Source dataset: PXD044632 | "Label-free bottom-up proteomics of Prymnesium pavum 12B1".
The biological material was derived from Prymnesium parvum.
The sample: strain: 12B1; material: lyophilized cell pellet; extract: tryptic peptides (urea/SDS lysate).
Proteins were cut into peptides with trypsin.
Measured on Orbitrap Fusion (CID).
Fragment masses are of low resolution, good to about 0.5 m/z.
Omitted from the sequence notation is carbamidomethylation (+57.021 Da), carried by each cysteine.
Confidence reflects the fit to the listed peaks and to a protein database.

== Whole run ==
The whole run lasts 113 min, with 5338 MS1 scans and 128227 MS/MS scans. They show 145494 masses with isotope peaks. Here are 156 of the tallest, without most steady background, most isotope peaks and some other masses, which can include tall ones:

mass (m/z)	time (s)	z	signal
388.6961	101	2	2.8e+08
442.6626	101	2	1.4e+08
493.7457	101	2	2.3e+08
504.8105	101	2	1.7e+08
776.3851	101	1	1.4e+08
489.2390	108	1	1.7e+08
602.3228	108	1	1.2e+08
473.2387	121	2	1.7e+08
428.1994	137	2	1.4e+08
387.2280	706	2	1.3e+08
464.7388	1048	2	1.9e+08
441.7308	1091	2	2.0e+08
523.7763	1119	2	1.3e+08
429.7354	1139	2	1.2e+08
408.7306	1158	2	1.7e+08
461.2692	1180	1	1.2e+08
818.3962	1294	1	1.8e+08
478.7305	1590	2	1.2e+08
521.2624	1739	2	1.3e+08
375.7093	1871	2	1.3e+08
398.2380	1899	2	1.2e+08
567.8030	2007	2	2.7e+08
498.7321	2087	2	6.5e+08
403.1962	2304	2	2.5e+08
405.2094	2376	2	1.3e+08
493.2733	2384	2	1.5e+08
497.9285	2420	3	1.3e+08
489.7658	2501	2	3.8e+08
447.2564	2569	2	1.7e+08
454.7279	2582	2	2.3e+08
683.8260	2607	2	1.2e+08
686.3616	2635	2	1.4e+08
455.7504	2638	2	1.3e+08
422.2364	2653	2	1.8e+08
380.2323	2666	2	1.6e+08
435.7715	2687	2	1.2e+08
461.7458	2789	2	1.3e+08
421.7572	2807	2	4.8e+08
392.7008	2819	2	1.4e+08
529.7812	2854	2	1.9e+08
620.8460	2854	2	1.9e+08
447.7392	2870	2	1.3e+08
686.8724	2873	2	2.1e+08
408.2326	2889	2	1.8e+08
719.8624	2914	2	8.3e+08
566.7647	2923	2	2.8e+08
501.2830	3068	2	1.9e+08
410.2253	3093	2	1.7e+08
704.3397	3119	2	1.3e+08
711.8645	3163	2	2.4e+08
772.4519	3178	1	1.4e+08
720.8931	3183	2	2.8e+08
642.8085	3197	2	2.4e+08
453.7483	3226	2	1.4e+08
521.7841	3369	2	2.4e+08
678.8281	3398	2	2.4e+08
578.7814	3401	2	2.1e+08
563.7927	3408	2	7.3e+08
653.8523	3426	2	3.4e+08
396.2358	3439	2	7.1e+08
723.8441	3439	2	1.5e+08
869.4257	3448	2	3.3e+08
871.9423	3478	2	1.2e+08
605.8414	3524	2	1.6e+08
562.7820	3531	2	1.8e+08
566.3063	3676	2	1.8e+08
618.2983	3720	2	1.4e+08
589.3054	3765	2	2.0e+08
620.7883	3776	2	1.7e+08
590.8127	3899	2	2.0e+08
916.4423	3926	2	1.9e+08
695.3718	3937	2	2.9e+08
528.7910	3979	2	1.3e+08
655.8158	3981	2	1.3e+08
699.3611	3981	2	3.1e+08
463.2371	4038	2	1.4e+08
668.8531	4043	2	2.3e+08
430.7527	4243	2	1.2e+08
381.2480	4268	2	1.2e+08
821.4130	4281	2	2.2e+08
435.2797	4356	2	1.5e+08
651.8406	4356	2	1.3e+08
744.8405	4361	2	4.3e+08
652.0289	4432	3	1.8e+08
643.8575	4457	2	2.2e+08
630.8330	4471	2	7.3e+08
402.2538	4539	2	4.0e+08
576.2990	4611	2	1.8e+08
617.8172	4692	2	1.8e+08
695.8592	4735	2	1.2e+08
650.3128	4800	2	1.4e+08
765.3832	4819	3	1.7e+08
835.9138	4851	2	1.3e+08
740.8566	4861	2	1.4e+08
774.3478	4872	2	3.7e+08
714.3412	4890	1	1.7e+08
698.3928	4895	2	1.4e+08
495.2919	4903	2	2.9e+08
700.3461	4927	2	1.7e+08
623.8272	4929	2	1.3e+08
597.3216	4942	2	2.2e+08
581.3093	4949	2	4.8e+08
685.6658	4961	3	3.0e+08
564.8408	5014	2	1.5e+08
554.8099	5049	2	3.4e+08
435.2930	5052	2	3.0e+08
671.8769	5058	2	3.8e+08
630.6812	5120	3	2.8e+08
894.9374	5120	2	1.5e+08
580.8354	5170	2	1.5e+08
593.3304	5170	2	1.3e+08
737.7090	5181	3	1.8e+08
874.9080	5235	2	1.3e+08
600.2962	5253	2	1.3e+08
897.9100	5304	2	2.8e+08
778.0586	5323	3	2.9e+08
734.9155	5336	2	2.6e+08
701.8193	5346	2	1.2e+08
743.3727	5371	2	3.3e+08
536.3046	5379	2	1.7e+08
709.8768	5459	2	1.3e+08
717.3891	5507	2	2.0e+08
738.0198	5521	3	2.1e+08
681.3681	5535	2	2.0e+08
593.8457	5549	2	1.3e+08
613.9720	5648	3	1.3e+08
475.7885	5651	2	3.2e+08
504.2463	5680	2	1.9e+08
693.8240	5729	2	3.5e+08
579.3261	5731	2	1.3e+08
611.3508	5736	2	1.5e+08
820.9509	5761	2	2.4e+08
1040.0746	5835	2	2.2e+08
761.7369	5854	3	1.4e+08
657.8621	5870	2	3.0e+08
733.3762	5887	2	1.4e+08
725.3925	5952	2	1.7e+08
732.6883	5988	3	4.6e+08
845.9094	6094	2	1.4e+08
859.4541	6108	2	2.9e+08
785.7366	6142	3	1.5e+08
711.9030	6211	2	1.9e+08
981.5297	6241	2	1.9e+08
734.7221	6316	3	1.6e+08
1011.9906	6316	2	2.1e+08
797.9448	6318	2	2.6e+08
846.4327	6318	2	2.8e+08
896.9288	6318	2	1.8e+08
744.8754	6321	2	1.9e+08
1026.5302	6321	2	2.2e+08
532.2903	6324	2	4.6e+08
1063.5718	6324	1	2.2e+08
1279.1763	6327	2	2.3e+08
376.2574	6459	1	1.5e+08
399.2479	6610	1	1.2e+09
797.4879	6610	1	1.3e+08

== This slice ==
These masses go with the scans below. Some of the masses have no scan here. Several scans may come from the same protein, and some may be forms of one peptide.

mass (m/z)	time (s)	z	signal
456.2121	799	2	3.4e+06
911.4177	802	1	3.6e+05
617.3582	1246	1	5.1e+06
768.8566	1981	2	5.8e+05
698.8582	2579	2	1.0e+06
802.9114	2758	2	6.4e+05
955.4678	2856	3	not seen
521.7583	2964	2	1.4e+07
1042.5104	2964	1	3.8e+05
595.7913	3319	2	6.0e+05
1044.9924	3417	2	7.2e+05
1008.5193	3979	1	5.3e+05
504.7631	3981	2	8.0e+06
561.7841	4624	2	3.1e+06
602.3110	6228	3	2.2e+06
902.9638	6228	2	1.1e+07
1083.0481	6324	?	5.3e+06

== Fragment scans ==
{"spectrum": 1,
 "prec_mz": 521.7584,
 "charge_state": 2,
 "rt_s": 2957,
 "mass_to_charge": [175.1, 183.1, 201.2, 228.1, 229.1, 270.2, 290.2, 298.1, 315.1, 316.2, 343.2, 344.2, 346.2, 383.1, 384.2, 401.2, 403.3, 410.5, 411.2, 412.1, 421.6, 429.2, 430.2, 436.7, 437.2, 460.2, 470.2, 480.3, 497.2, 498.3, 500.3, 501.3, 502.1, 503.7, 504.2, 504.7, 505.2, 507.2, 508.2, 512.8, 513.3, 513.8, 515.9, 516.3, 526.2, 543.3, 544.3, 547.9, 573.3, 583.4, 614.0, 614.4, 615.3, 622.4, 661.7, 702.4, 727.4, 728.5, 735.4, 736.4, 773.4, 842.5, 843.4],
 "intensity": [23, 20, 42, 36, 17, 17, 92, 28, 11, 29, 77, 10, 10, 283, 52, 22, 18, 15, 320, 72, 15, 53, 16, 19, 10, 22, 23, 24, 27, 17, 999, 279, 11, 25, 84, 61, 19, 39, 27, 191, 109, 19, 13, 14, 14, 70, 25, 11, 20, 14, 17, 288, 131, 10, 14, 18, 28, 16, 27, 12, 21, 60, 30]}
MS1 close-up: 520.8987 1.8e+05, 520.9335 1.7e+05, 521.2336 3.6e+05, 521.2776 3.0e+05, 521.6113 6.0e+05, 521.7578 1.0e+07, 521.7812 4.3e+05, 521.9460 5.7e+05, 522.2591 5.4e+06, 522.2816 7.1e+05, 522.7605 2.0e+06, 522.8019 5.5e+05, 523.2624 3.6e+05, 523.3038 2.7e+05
Proposed peptide: EADLNPIDR, probability 0.99
Annotation: 175.1 y1, 290.2 y2, 500.3 y4, 614.4 y5, 727.4 y6, 842.5 y7, 201.2 b2, 316.2 b3, 429.2 b4, 543.3 b5, 298.1 b3-H2O, 411.2 b4-H2O, 735.4 b7-H2O, 512.8 p-H2O²⁺, 412.1 b4-H2O 13C, 430.2 b4 13C, 501.3 y4 13C, 544.3 b5 13C, 615.3 y5 13C, 728.5 y6 13C, 843.4 y7 13C

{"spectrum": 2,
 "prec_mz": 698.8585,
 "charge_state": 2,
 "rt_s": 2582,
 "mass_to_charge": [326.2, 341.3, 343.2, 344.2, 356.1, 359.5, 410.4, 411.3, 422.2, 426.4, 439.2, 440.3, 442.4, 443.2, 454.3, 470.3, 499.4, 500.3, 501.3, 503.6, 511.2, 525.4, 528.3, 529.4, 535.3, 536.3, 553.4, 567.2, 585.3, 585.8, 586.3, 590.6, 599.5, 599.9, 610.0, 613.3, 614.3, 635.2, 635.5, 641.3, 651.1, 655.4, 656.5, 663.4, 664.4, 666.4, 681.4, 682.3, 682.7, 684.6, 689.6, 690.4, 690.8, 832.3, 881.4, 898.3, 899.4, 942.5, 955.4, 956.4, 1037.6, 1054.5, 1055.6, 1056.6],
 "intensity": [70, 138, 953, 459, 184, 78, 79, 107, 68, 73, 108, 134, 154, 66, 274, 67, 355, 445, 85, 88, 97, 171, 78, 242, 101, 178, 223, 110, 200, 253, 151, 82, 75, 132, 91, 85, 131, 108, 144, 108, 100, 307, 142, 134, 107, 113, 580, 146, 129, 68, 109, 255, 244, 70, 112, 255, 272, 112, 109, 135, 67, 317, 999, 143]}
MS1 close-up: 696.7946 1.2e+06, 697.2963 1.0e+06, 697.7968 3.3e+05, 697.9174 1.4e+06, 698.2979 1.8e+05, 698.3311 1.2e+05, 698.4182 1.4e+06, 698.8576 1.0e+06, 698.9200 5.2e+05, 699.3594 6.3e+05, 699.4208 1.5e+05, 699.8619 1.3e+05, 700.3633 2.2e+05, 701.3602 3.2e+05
Proposed peptide: AVQQDAEGVGVPAR, probability 0.90
Annotation: 343.2 y3, 442.4 y4, 499.4 y5, 655.4 y7, 663.4 y13²⁺, 613.3 b6, 955.4 b10, 1054.5 b11, 326.2 y3-NH3, 410.4 b4-NH3, 1037.6 b11-NH3, 585.3 a6, 656.5 y7 13C

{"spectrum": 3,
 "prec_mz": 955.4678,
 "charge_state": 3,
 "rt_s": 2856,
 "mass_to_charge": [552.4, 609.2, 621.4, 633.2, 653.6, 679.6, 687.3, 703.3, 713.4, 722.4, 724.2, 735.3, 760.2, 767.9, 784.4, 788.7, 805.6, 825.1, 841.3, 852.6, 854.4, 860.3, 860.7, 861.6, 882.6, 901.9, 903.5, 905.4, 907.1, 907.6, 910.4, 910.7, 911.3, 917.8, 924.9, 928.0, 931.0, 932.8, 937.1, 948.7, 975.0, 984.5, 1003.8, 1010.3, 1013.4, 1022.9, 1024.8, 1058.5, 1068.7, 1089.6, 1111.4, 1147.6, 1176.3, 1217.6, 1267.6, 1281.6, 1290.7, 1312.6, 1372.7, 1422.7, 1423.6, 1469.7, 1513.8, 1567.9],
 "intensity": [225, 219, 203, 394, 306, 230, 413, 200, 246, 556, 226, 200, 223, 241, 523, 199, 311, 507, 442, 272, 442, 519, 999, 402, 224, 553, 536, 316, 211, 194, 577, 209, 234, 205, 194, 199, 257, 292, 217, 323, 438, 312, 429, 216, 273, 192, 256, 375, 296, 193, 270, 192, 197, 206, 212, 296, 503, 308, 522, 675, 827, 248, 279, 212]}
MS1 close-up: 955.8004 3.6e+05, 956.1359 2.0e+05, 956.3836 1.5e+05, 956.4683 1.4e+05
Proposed peptide: GVEPSQGDAQREPAPQATGEATPVAATTK, probability 0.90
Annotation: 687.3 y7, 1217.6 y13, 609.2 y13²⁺, 1513.8 y16, 805.6 y17²⁺, 948.7 y19²⁺, 860.7 y26³⁺, 903.5 y27³⁺, 841.3 b9, 1422.7 b14, 760.2 b15²⁺, 910.4 b18²⁺, 1089.6 b22²⁺

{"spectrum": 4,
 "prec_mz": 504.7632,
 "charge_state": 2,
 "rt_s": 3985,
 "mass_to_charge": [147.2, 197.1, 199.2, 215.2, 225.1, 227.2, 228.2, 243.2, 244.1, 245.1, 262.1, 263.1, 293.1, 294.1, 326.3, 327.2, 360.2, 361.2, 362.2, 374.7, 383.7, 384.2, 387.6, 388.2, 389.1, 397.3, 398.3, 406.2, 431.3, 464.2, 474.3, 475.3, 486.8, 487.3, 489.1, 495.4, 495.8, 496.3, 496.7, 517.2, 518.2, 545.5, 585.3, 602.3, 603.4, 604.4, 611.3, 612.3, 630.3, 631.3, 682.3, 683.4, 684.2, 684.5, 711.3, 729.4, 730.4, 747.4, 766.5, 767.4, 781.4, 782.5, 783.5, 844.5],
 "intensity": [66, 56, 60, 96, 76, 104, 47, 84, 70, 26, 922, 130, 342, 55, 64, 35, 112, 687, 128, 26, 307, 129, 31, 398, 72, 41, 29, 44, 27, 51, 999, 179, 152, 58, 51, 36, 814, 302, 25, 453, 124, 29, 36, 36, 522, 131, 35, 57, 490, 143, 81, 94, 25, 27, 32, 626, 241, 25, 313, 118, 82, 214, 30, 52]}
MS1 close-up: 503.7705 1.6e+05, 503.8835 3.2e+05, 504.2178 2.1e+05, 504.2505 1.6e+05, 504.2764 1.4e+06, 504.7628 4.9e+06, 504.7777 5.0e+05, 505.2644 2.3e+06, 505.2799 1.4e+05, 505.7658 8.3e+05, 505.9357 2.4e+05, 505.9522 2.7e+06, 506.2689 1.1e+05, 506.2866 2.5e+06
Proposed peptide: ELYELVDK, probability 0.99
Annotation: 147.2 y1, 262.1 y2, 361.2 y3, 474.3 y4, 603.4 y5, 766.5 y6, 383.7 y6²⁺, 243.2 b2, 406.2 b3, 747.4 b6, 585.3 y5-H2O, 225.1 b2-H2O, 388.2 b3-H2O, 630.3 b5-H2O, 729.4 b6-H2O, 844.5 b7-H2O, 215.2 a2, 495.8 p-H2O²⁺, 362.2 y3 13C, 389.1 b3-H2O 13C, 475.3 y4 13C, 604.4 y5 13C, 631.3 b5-H2O 13C, 730.4 b6-H2O 13C, 767.4 y6 13C

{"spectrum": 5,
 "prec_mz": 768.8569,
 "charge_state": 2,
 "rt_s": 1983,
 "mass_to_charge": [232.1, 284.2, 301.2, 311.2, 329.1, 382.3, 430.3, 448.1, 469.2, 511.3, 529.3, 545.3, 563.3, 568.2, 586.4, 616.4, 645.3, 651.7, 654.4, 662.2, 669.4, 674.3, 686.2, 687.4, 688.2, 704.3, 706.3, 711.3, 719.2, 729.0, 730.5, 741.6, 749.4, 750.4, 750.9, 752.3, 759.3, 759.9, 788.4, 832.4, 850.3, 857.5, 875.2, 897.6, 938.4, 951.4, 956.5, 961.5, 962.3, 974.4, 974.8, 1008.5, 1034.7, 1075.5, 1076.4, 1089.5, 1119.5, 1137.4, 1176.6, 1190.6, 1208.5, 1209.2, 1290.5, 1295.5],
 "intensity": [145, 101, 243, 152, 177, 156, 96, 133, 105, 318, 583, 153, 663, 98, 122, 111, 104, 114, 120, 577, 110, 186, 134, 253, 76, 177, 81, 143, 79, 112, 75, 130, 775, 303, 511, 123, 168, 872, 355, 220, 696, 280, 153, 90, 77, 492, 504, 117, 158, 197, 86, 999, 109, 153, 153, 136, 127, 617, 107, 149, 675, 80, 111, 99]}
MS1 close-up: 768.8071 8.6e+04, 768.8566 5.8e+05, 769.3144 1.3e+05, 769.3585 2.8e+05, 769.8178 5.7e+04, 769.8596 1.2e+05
Proposed peptide: SAAVAEGTTSVDSEGR, probability 0.99
Annotation: 232.1 y2, 448.1 y4, 563.3 y5, 662.2 y6, 749.4 y7, 850.3 y8, 951.4 y9, 1008.5 y10, 1137.4 y11, 1208.5 y12, 654.4 y13²⁺, 329.1 b4, 529.3 b6, 586.4 b7, 687.4 b8, 788.4 b9, 974.4 b11, 1089.5 b12, 1176.6 b13, 430.3 y4-H2O, 1190.6 y12-H2O, 311.2 b4-H2O, 382.3 b5-H2O, 511.3 b6-H2O, 568.2 b7-H2O, 669.4 b8-H2O, 857.5 b10-H2O, 956.5 b11-H2O, 301.2 a4, 645.3 y6-NH3 or y13-H2O²⁺, 759.9 p-H2O²⁺, 688.2 b8 13C, 750.4 y7 13C

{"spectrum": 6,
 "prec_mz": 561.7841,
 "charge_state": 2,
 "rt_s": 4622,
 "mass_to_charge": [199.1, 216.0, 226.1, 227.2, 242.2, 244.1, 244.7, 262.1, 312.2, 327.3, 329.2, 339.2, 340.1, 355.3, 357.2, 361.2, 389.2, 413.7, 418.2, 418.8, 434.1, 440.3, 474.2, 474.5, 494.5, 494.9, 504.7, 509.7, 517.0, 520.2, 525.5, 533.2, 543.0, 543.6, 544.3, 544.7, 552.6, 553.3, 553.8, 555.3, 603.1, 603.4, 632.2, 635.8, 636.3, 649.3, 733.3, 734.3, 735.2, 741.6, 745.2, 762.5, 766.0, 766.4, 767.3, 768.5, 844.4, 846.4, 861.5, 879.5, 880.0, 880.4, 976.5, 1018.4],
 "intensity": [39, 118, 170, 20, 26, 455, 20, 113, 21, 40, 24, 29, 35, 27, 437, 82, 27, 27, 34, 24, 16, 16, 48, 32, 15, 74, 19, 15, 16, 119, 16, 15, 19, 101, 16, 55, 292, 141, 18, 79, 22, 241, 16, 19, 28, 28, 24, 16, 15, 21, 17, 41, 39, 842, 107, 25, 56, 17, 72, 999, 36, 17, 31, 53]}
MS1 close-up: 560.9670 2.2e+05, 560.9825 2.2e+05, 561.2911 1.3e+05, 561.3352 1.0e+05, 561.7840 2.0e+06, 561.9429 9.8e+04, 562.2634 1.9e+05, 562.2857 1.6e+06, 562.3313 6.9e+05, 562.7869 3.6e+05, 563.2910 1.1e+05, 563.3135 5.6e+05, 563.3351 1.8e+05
Relative to scan 4, this peptide measures about 114.04 Da heavier. The peaks in common include that scan's y2, y3, y5 and y6. Shifted by that mass: scan 4's b2 to 357.2 (b3 here), b3 to 520.2 (b4 here).
Proposed peptide: NELYELVDK, probability 0.99
Annotation: 262.1 y2, 361.2 y3, 603.4 y5, 766.4 y6, 879.5 y7, 244.1 b2, 357.2 b3, 520.2 b4, 649.3 b5, 762.5 b6, 976.5 b8, 226.1 b2-H2O, 339.2 b3-H2O, 340.1 b3-NH3, 844.4 b7-NH3, 216.0 a2, 329.2 a3, 552.6 p-H2O²⁺, 767.3 y6 13C

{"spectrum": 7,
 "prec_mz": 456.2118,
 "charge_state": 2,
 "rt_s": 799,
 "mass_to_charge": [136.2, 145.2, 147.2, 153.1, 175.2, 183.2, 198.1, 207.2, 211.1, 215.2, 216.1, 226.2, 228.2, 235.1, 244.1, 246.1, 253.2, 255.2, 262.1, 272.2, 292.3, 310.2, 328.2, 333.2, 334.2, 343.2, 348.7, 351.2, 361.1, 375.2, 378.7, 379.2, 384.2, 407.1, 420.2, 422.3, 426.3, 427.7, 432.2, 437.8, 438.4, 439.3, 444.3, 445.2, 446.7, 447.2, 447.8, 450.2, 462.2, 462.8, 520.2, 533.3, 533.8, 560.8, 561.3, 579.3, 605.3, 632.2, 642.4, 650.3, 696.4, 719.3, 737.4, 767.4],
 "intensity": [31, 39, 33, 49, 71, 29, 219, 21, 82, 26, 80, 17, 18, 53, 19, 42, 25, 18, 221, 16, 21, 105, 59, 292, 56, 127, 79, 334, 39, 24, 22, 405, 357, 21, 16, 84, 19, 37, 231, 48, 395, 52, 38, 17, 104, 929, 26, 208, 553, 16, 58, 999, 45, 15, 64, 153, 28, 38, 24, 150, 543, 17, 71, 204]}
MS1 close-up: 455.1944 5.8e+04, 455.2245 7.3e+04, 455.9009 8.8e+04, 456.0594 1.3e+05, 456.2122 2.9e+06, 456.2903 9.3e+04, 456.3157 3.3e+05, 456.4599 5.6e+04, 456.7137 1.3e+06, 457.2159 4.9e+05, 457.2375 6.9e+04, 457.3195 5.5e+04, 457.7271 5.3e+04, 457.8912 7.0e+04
Proposed peptide: GSAYAEASR, probability 0.99
Annotation: 175.2 y1, 262.1 y2, 333.2 y3, 462.2 y4, 533.3 y5, 696.4 y6, 348.7 y6²⁺, 767.4 y7, 384.2 y7²⁺, 427.7 y8²⁺, 145.2 b2, 216.1 b3, 379.2 b4, 450.2 b5, 579.3 b6, 650.3 b7, 737.4 b8, 444.3 y4-H2O, 198.1 b3-H2O, 361.1 b4-H2O, 432.2 b5-H2O, 561.3 b6-H2O, 632.2 b7-H2O, 719.3 b8-H2O, 422.3 a5, 447.2 p-H2O²⁺, 136.2 imm(Y)

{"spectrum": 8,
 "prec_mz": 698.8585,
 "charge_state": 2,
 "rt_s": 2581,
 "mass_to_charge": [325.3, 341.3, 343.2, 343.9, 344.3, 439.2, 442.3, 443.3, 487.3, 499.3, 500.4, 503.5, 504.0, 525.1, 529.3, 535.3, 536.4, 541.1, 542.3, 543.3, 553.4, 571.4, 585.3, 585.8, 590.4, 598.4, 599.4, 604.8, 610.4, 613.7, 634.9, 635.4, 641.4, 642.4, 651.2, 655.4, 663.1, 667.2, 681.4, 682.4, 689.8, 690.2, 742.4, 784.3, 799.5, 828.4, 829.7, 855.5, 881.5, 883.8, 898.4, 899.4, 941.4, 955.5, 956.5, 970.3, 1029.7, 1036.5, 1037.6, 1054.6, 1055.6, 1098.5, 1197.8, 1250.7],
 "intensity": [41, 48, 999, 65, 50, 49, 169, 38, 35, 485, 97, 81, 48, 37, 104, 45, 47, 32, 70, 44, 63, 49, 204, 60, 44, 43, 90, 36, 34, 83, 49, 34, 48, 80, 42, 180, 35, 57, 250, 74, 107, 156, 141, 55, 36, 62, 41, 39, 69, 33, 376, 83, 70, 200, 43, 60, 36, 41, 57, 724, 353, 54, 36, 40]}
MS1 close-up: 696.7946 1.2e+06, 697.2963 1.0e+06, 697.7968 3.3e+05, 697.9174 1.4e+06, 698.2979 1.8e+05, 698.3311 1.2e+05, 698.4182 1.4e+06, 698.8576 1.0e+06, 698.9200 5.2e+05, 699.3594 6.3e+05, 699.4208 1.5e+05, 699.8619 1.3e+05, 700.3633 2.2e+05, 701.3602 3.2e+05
Same precursor as scan 2 and at about the same time. The peaks in common include that scan's b10, b11, y3, y4, y5 and y7.
Proposed peptide: AVQQDAEGVGVPAR, probability 0.99
Annotation: 343.2 y3, 442.3 y4, 499.3 y5, 598.4 y6, 655.4 y7, 855.5 y9, 1098.5 y11, 613.7 y12²⁺, 542.3 b5, 742.4 b7, 799.5 b8, 898.4 b9, 955.5 b10, 1054.6 b11, 325.3 y3-H2O, 881.5 b9-NH3, 1036.5 b11-H2O, 1037.6 b11-NH3, 585.3 a6, 690.2 p-H2O²⁺, 443.3 y4 13C, 500.4 y5 13C, 899.4 b9 13C, 956.5 b10 13C, 1055.6 b11 13C

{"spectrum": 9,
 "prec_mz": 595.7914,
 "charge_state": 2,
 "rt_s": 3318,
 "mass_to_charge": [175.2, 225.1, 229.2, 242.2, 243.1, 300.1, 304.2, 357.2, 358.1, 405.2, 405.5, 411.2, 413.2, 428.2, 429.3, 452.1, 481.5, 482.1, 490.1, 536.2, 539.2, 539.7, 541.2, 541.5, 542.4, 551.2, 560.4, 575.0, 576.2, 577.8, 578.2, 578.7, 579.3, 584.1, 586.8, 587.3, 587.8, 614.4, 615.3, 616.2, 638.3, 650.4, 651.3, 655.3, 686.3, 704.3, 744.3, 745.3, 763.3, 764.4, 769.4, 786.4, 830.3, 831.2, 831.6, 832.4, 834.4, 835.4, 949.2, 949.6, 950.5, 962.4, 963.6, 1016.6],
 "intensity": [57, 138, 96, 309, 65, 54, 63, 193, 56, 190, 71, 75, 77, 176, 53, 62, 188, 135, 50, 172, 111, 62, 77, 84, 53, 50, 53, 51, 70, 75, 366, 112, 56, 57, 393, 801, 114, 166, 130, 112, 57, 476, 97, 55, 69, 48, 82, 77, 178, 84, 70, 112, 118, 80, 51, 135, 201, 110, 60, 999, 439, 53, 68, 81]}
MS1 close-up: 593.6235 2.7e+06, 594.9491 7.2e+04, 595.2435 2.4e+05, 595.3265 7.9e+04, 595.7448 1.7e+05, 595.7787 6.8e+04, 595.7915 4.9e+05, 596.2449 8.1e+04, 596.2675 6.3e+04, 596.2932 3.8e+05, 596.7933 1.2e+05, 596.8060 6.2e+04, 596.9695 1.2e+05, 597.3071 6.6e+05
Proposed peptide: LQDALNMTER, probability 0.99
Annotation: 175.2 y1, 304.2 y2, 405.2 y3, 536.2 y4, 650.4 y5, 763.3 y6, 834.4 y7, 949.6 y8, 539.2 y9²⁺, 242.2 b2, 357.2 b3, 428.2 b4, 655.3 b6, 786.4 b7, 1016.6 b9, 225.1 b2-NH3, 411.2 b4-NH3, 638.3 b6-NH3, 769.4 b7-NH3, 587.3 p-H2O²⁺, 358.1 b3 13C, 429.3 b4 13C, 651.3 y5 13C, 764.4 y6 13C, 835.4 y7 13C, 950.5 y8 13C

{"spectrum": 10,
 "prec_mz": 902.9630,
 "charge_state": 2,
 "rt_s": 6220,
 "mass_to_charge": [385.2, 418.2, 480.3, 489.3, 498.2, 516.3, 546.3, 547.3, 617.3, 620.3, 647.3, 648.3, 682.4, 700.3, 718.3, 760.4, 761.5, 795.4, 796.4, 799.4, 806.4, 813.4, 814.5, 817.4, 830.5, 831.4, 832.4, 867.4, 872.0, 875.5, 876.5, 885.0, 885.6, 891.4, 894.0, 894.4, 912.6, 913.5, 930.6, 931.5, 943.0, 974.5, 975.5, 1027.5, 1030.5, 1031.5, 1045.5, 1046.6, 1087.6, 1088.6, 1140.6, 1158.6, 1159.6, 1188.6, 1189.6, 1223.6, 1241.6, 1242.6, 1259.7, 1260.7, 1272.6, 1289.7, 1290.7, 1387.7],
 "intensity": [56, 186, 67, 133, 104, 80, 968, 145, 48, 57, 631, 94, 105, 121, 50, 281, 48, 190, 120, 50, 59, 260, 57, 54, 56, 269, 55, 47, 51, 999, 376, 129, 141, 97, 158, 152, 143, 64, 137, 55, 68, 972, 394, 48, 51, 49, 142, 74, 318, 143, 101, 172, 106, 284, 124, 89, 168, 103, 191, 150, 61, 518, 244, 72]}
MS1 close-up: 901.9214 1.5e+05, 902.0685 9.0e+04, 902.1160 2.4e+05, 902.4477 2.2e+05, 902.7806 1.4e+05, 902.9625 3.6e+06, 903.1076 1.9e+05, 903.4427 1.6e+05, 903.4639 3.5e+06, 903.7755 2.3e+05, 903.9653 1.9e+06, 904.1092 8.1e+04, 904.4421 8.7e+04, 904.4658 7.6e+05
Proposed peptide: IDSSITTLVDLTGANER, probability 0.99
Annotation: 418.2 y3, 489.3 y4, 546.3 y5, 647.3 y6, 760.4 y7, 875.5 y8, 974.5 y9, 1087.6 y10, 1188.6 y11, 1289.7 y12, 516.3 b5, 617.3 b6, 718.3 b7, 831.4 b8, 930.6 b9, 1045.5 b10, 1158.6 b11, 1259.7 b12, 1387.7 b14, 1272.6 y12-NH3, 385.2 b4-H2O, 498.2 b5-H2O, 700.3 b7-H2O, 813.4 b8-H2O, 912.6 b9-H2O, 1027.5 b10-H2O, 1140.6 b11-H2O, 1241.6 b12-H2O, 894.0 p-H2O²⁺, 547.3 y5 13C, 648.3 y6 13C, 761.5 y7 13C, 814.5 b8-H2O 13C, 832.4 b8 13C, 876.5 y8 13C, 931.5 b9 13C, 975.5 y9 13C, 1046.6 b10 13C, 1088.6 y10 13C, 1159.6 b11 13C, 1189.6 y11 13C, 1242.6 b12-H2O 13C, 1260.7 b12 13C, 1290.7 y12 13C

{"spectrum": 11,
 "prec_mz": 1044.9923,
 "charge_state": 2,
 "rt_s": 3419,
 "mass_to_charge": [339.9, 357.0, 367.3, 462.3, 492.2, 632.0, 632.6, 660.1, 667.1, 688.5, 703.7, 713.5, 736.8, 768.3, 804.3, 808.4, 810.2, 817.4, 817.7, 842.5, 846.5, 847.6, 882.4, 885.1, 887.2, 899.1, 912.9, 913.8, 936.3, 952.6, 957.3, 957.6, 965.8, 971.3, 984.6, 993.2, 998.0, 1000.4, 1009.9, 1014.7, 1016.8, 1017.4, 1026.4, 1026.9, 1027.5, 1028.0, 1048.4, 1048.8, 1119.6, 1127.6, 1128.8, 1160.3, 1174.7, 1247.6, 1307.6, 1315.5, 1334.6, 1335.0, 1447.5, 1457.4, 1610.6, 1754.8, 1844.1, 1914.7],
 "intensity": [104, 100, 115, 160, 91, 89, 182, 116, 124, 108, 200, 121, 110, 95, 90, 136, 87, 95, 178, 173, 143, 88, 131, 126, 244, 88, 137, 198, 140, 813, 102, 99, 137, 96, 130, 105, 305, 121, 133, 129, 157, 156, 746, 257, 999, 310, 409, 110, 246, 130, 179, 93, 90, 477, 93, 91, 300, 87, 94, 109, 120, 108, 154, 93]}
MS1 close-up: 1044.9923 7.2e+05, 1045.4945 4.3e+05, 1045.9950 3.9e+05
Proposed peptide: NAPSASNLSGAASGSNAGLSEAR, probability 0.99
Annotation: 462.3 y4, 632.6 y6, 817.4 y8, 1048.4 y11, 1119.6 y12, 1247.6 y14, 1334.6 y15, 842.5 b9, 1128.8 b13, 1844.1 b21, 882.4 b10-NH3, 952.6 y21²⁺ or b11-H2O

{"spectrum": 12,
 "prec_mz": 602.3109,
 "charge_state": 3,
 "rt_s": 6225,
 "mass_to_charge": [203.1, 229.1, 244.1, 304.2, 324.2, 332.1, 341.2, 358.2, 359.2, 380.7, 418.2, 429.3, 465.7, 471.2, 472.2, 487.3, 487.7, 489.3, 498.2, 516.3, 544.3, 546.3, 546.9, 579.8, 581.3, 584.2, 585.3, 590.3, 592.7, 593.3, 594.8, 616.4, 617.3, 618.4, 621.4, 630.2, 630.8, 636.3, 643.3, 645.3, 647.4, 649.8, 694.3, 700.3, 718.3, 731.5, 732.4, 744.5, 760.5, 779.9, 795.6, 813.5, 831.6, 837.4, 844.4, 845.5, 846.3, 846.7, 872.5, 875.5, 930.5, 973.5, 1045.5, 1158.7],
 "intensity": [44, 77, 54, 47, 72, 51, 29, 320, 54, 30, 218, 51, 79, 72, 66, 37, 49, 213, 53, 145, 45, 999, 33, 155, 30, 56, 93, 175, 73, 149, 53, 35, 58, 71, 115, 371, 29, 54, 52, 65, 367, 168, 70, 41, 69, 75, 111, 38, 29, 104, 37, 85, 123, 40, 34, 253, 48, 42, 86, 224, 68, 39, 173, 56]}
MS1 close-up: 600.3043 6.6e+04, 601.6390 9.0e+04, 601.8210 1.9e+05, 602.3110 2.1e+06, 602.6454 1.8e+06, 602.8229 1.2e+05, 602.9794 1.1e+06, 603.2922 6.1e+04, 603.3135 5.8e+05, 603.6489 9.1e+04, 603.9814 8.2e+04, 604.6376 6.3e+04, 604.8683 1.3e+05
Same neutral mass as scan 10, in a different charge state and at about the same time. Shared peaks include scan 10's b10, b11, y3, y4, y5, y6, y7 and y8.
Proposed peptide: IDSSITTLVDLTGANER, probability 0.99
Annotation: 304.2 y2, 418.2 y3, 489.3 y4, 546.3 y5, 647.4 y6, 324.2 y6²⁺, 760.5 y7, 380.7 y7²⁺, 875.5 y8, 487.7 y9²⁺, 544.3 y10²⁺, 594.8 y11²⁺, 645.3 y12²⁺, 229.1 b2, 516.3 b5, 617.3 b6, 718.3 b7, 831.6 b8, 930.5 b9, 1045.5 b10, 1158.7 b11, 579.8 b11²⁺, 630.2 b12²⁺, 694.3 b14²⁺, 471.2 y4-H2O, 779.9 y15-H2O²⁺, 498.2 b5-H2O, 813.5 b8-H2O, 621.4 b12-H2O²⁺, 649.8 b13-H2O²⁺

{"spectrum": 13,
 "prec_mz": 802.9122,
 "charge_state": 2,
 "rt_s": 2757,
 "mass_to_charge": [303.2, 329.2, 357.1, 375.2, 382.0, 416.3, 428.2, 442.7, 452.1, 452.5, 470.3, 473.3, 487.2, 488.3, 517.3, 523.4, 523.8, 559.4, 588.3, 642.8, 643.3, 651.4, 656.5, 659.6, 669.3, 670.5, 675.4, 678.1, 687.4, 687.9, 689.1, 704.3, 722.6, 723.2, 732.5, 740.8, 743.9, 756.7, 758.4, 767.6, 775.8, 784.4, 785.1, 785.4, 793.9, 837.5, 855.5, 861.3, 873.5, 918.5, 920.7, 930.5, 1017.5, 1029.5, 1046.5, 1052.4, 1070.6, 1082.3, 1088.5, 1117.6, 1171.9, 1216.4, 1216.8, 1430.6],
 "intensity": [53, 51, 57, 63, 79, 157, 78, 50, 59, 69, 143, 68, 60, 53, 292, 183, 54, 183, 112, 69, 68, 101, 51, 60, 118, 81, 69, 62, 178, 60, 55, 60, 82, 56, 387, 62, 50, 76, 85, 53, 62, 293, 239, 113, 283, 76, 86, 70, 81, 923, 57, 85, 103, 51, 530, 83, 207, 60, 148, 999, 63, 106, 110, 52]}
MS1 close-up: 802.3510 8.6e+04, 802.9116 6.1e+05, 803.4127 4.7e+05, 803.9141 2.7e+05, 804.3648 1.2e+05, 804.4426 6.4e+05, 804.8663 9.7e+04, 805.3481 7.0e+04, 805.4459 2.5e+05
Proposed peptide: LSSTVAQGEGSATLQR, probability 0.99
Annotation: 303.2 y2, 416.3 y3, 517.3 y4, 588.3 y5, 675.4 y6, 732.5 y7, 918.5 y9, 1046.5 y10, 523.8 y10²⁺, 1117.6 y11, 1216.8 y12, 488.3 b5, 559.4 b6, 687.4 b7, 873.5 b9, 930.5 b10, 1017.5 b11, 1088.5 b12, 1430.6 b15, 1029.5 y10-NH3, 470.3 b5-H2O, 669.3 b7-H2O, 855.5 b9-H2O, 1070.6 b12-H2O, 793.9 p-H2O²⁺

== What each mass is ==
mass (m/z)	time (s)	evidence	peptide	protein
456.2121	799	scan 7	GSAYAEASR	Uncharacterized protein (A0AB34K3Q1)
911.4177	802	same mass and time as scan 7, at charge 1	GSAYAEASR	Uncharacterized protein (A0AB34K3Q1)
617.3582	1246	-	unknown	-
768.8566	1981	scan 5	SAAVAEGTTSVDSEGR	HECT-type E3 ubiquitin transferase (A0AB34J6L7)
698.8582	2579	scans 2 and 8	AVQQDAEGVGVPAR	HECT-type E3 ubiquitin transferase (A0AB34J6L7)
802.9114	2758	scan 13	LSSTVAQGEGSATLQR	HECT-type E3 ubiquitin transferase (A0AB34J6L7)
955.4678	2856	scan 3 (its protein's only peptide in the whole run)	GVEPSQGDAQREPAPQATGEATPVAATTK	Clathrin light chain (A0AB34IMF8) (rests on one peptide)
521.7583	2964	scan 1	EADLNPIDR	Uncharacterized protein (A0AB34K3Q1)
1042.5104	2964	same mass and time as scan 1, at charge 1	EADLNPIDR	Uncharacterized protein (A0AB34K3Q1)
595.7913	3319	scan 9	LQDALNMTER	HECT-type E3 ubiquitin transferase (A0AB34J6L7)
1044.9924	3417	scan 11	NAPSASNLSGAASGSNAGLSEAR	HECT-type E3 ubiquitin transferase (A0AB34J6L7)
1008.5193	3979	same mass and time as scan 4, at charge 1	ELYELVDK	Uncharacterized protein (A0AB34K3Q1)
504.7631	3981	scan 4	ELYELVDK	Uncharacterized protein (A0AB34K3Q1)
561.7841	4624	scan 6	NELYELVDK	a variant or close relative of Uncharacterized protein (A0AB34K3Q1)
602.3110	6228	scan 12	IDSSITTLVDLTGANER	Uncharacterized protein (A0AB34K3Q1)
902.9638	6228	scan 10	IDSSITTLVDLTGANER	Uncharacterized protein (A0AB34K3Q1)
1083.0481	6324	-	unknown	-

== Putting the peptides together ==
- Scans 1, 4, 6, 7, 10 and 12: 5 peptides of Uncharacterized protein (AB1Y20_009391, A0AB34K3Q1) or of its close relatives.
- Scans 2, 5, 8, 9, 11 and 13: 5 peptides of HECT-type E3 ubiquitin transferase (AB1Y20_001964, A0AB34J6L7). These scans cover residues 13-35, 652-667, 820-829, 1108-1123 and 1479-1492 of its 1788 residues.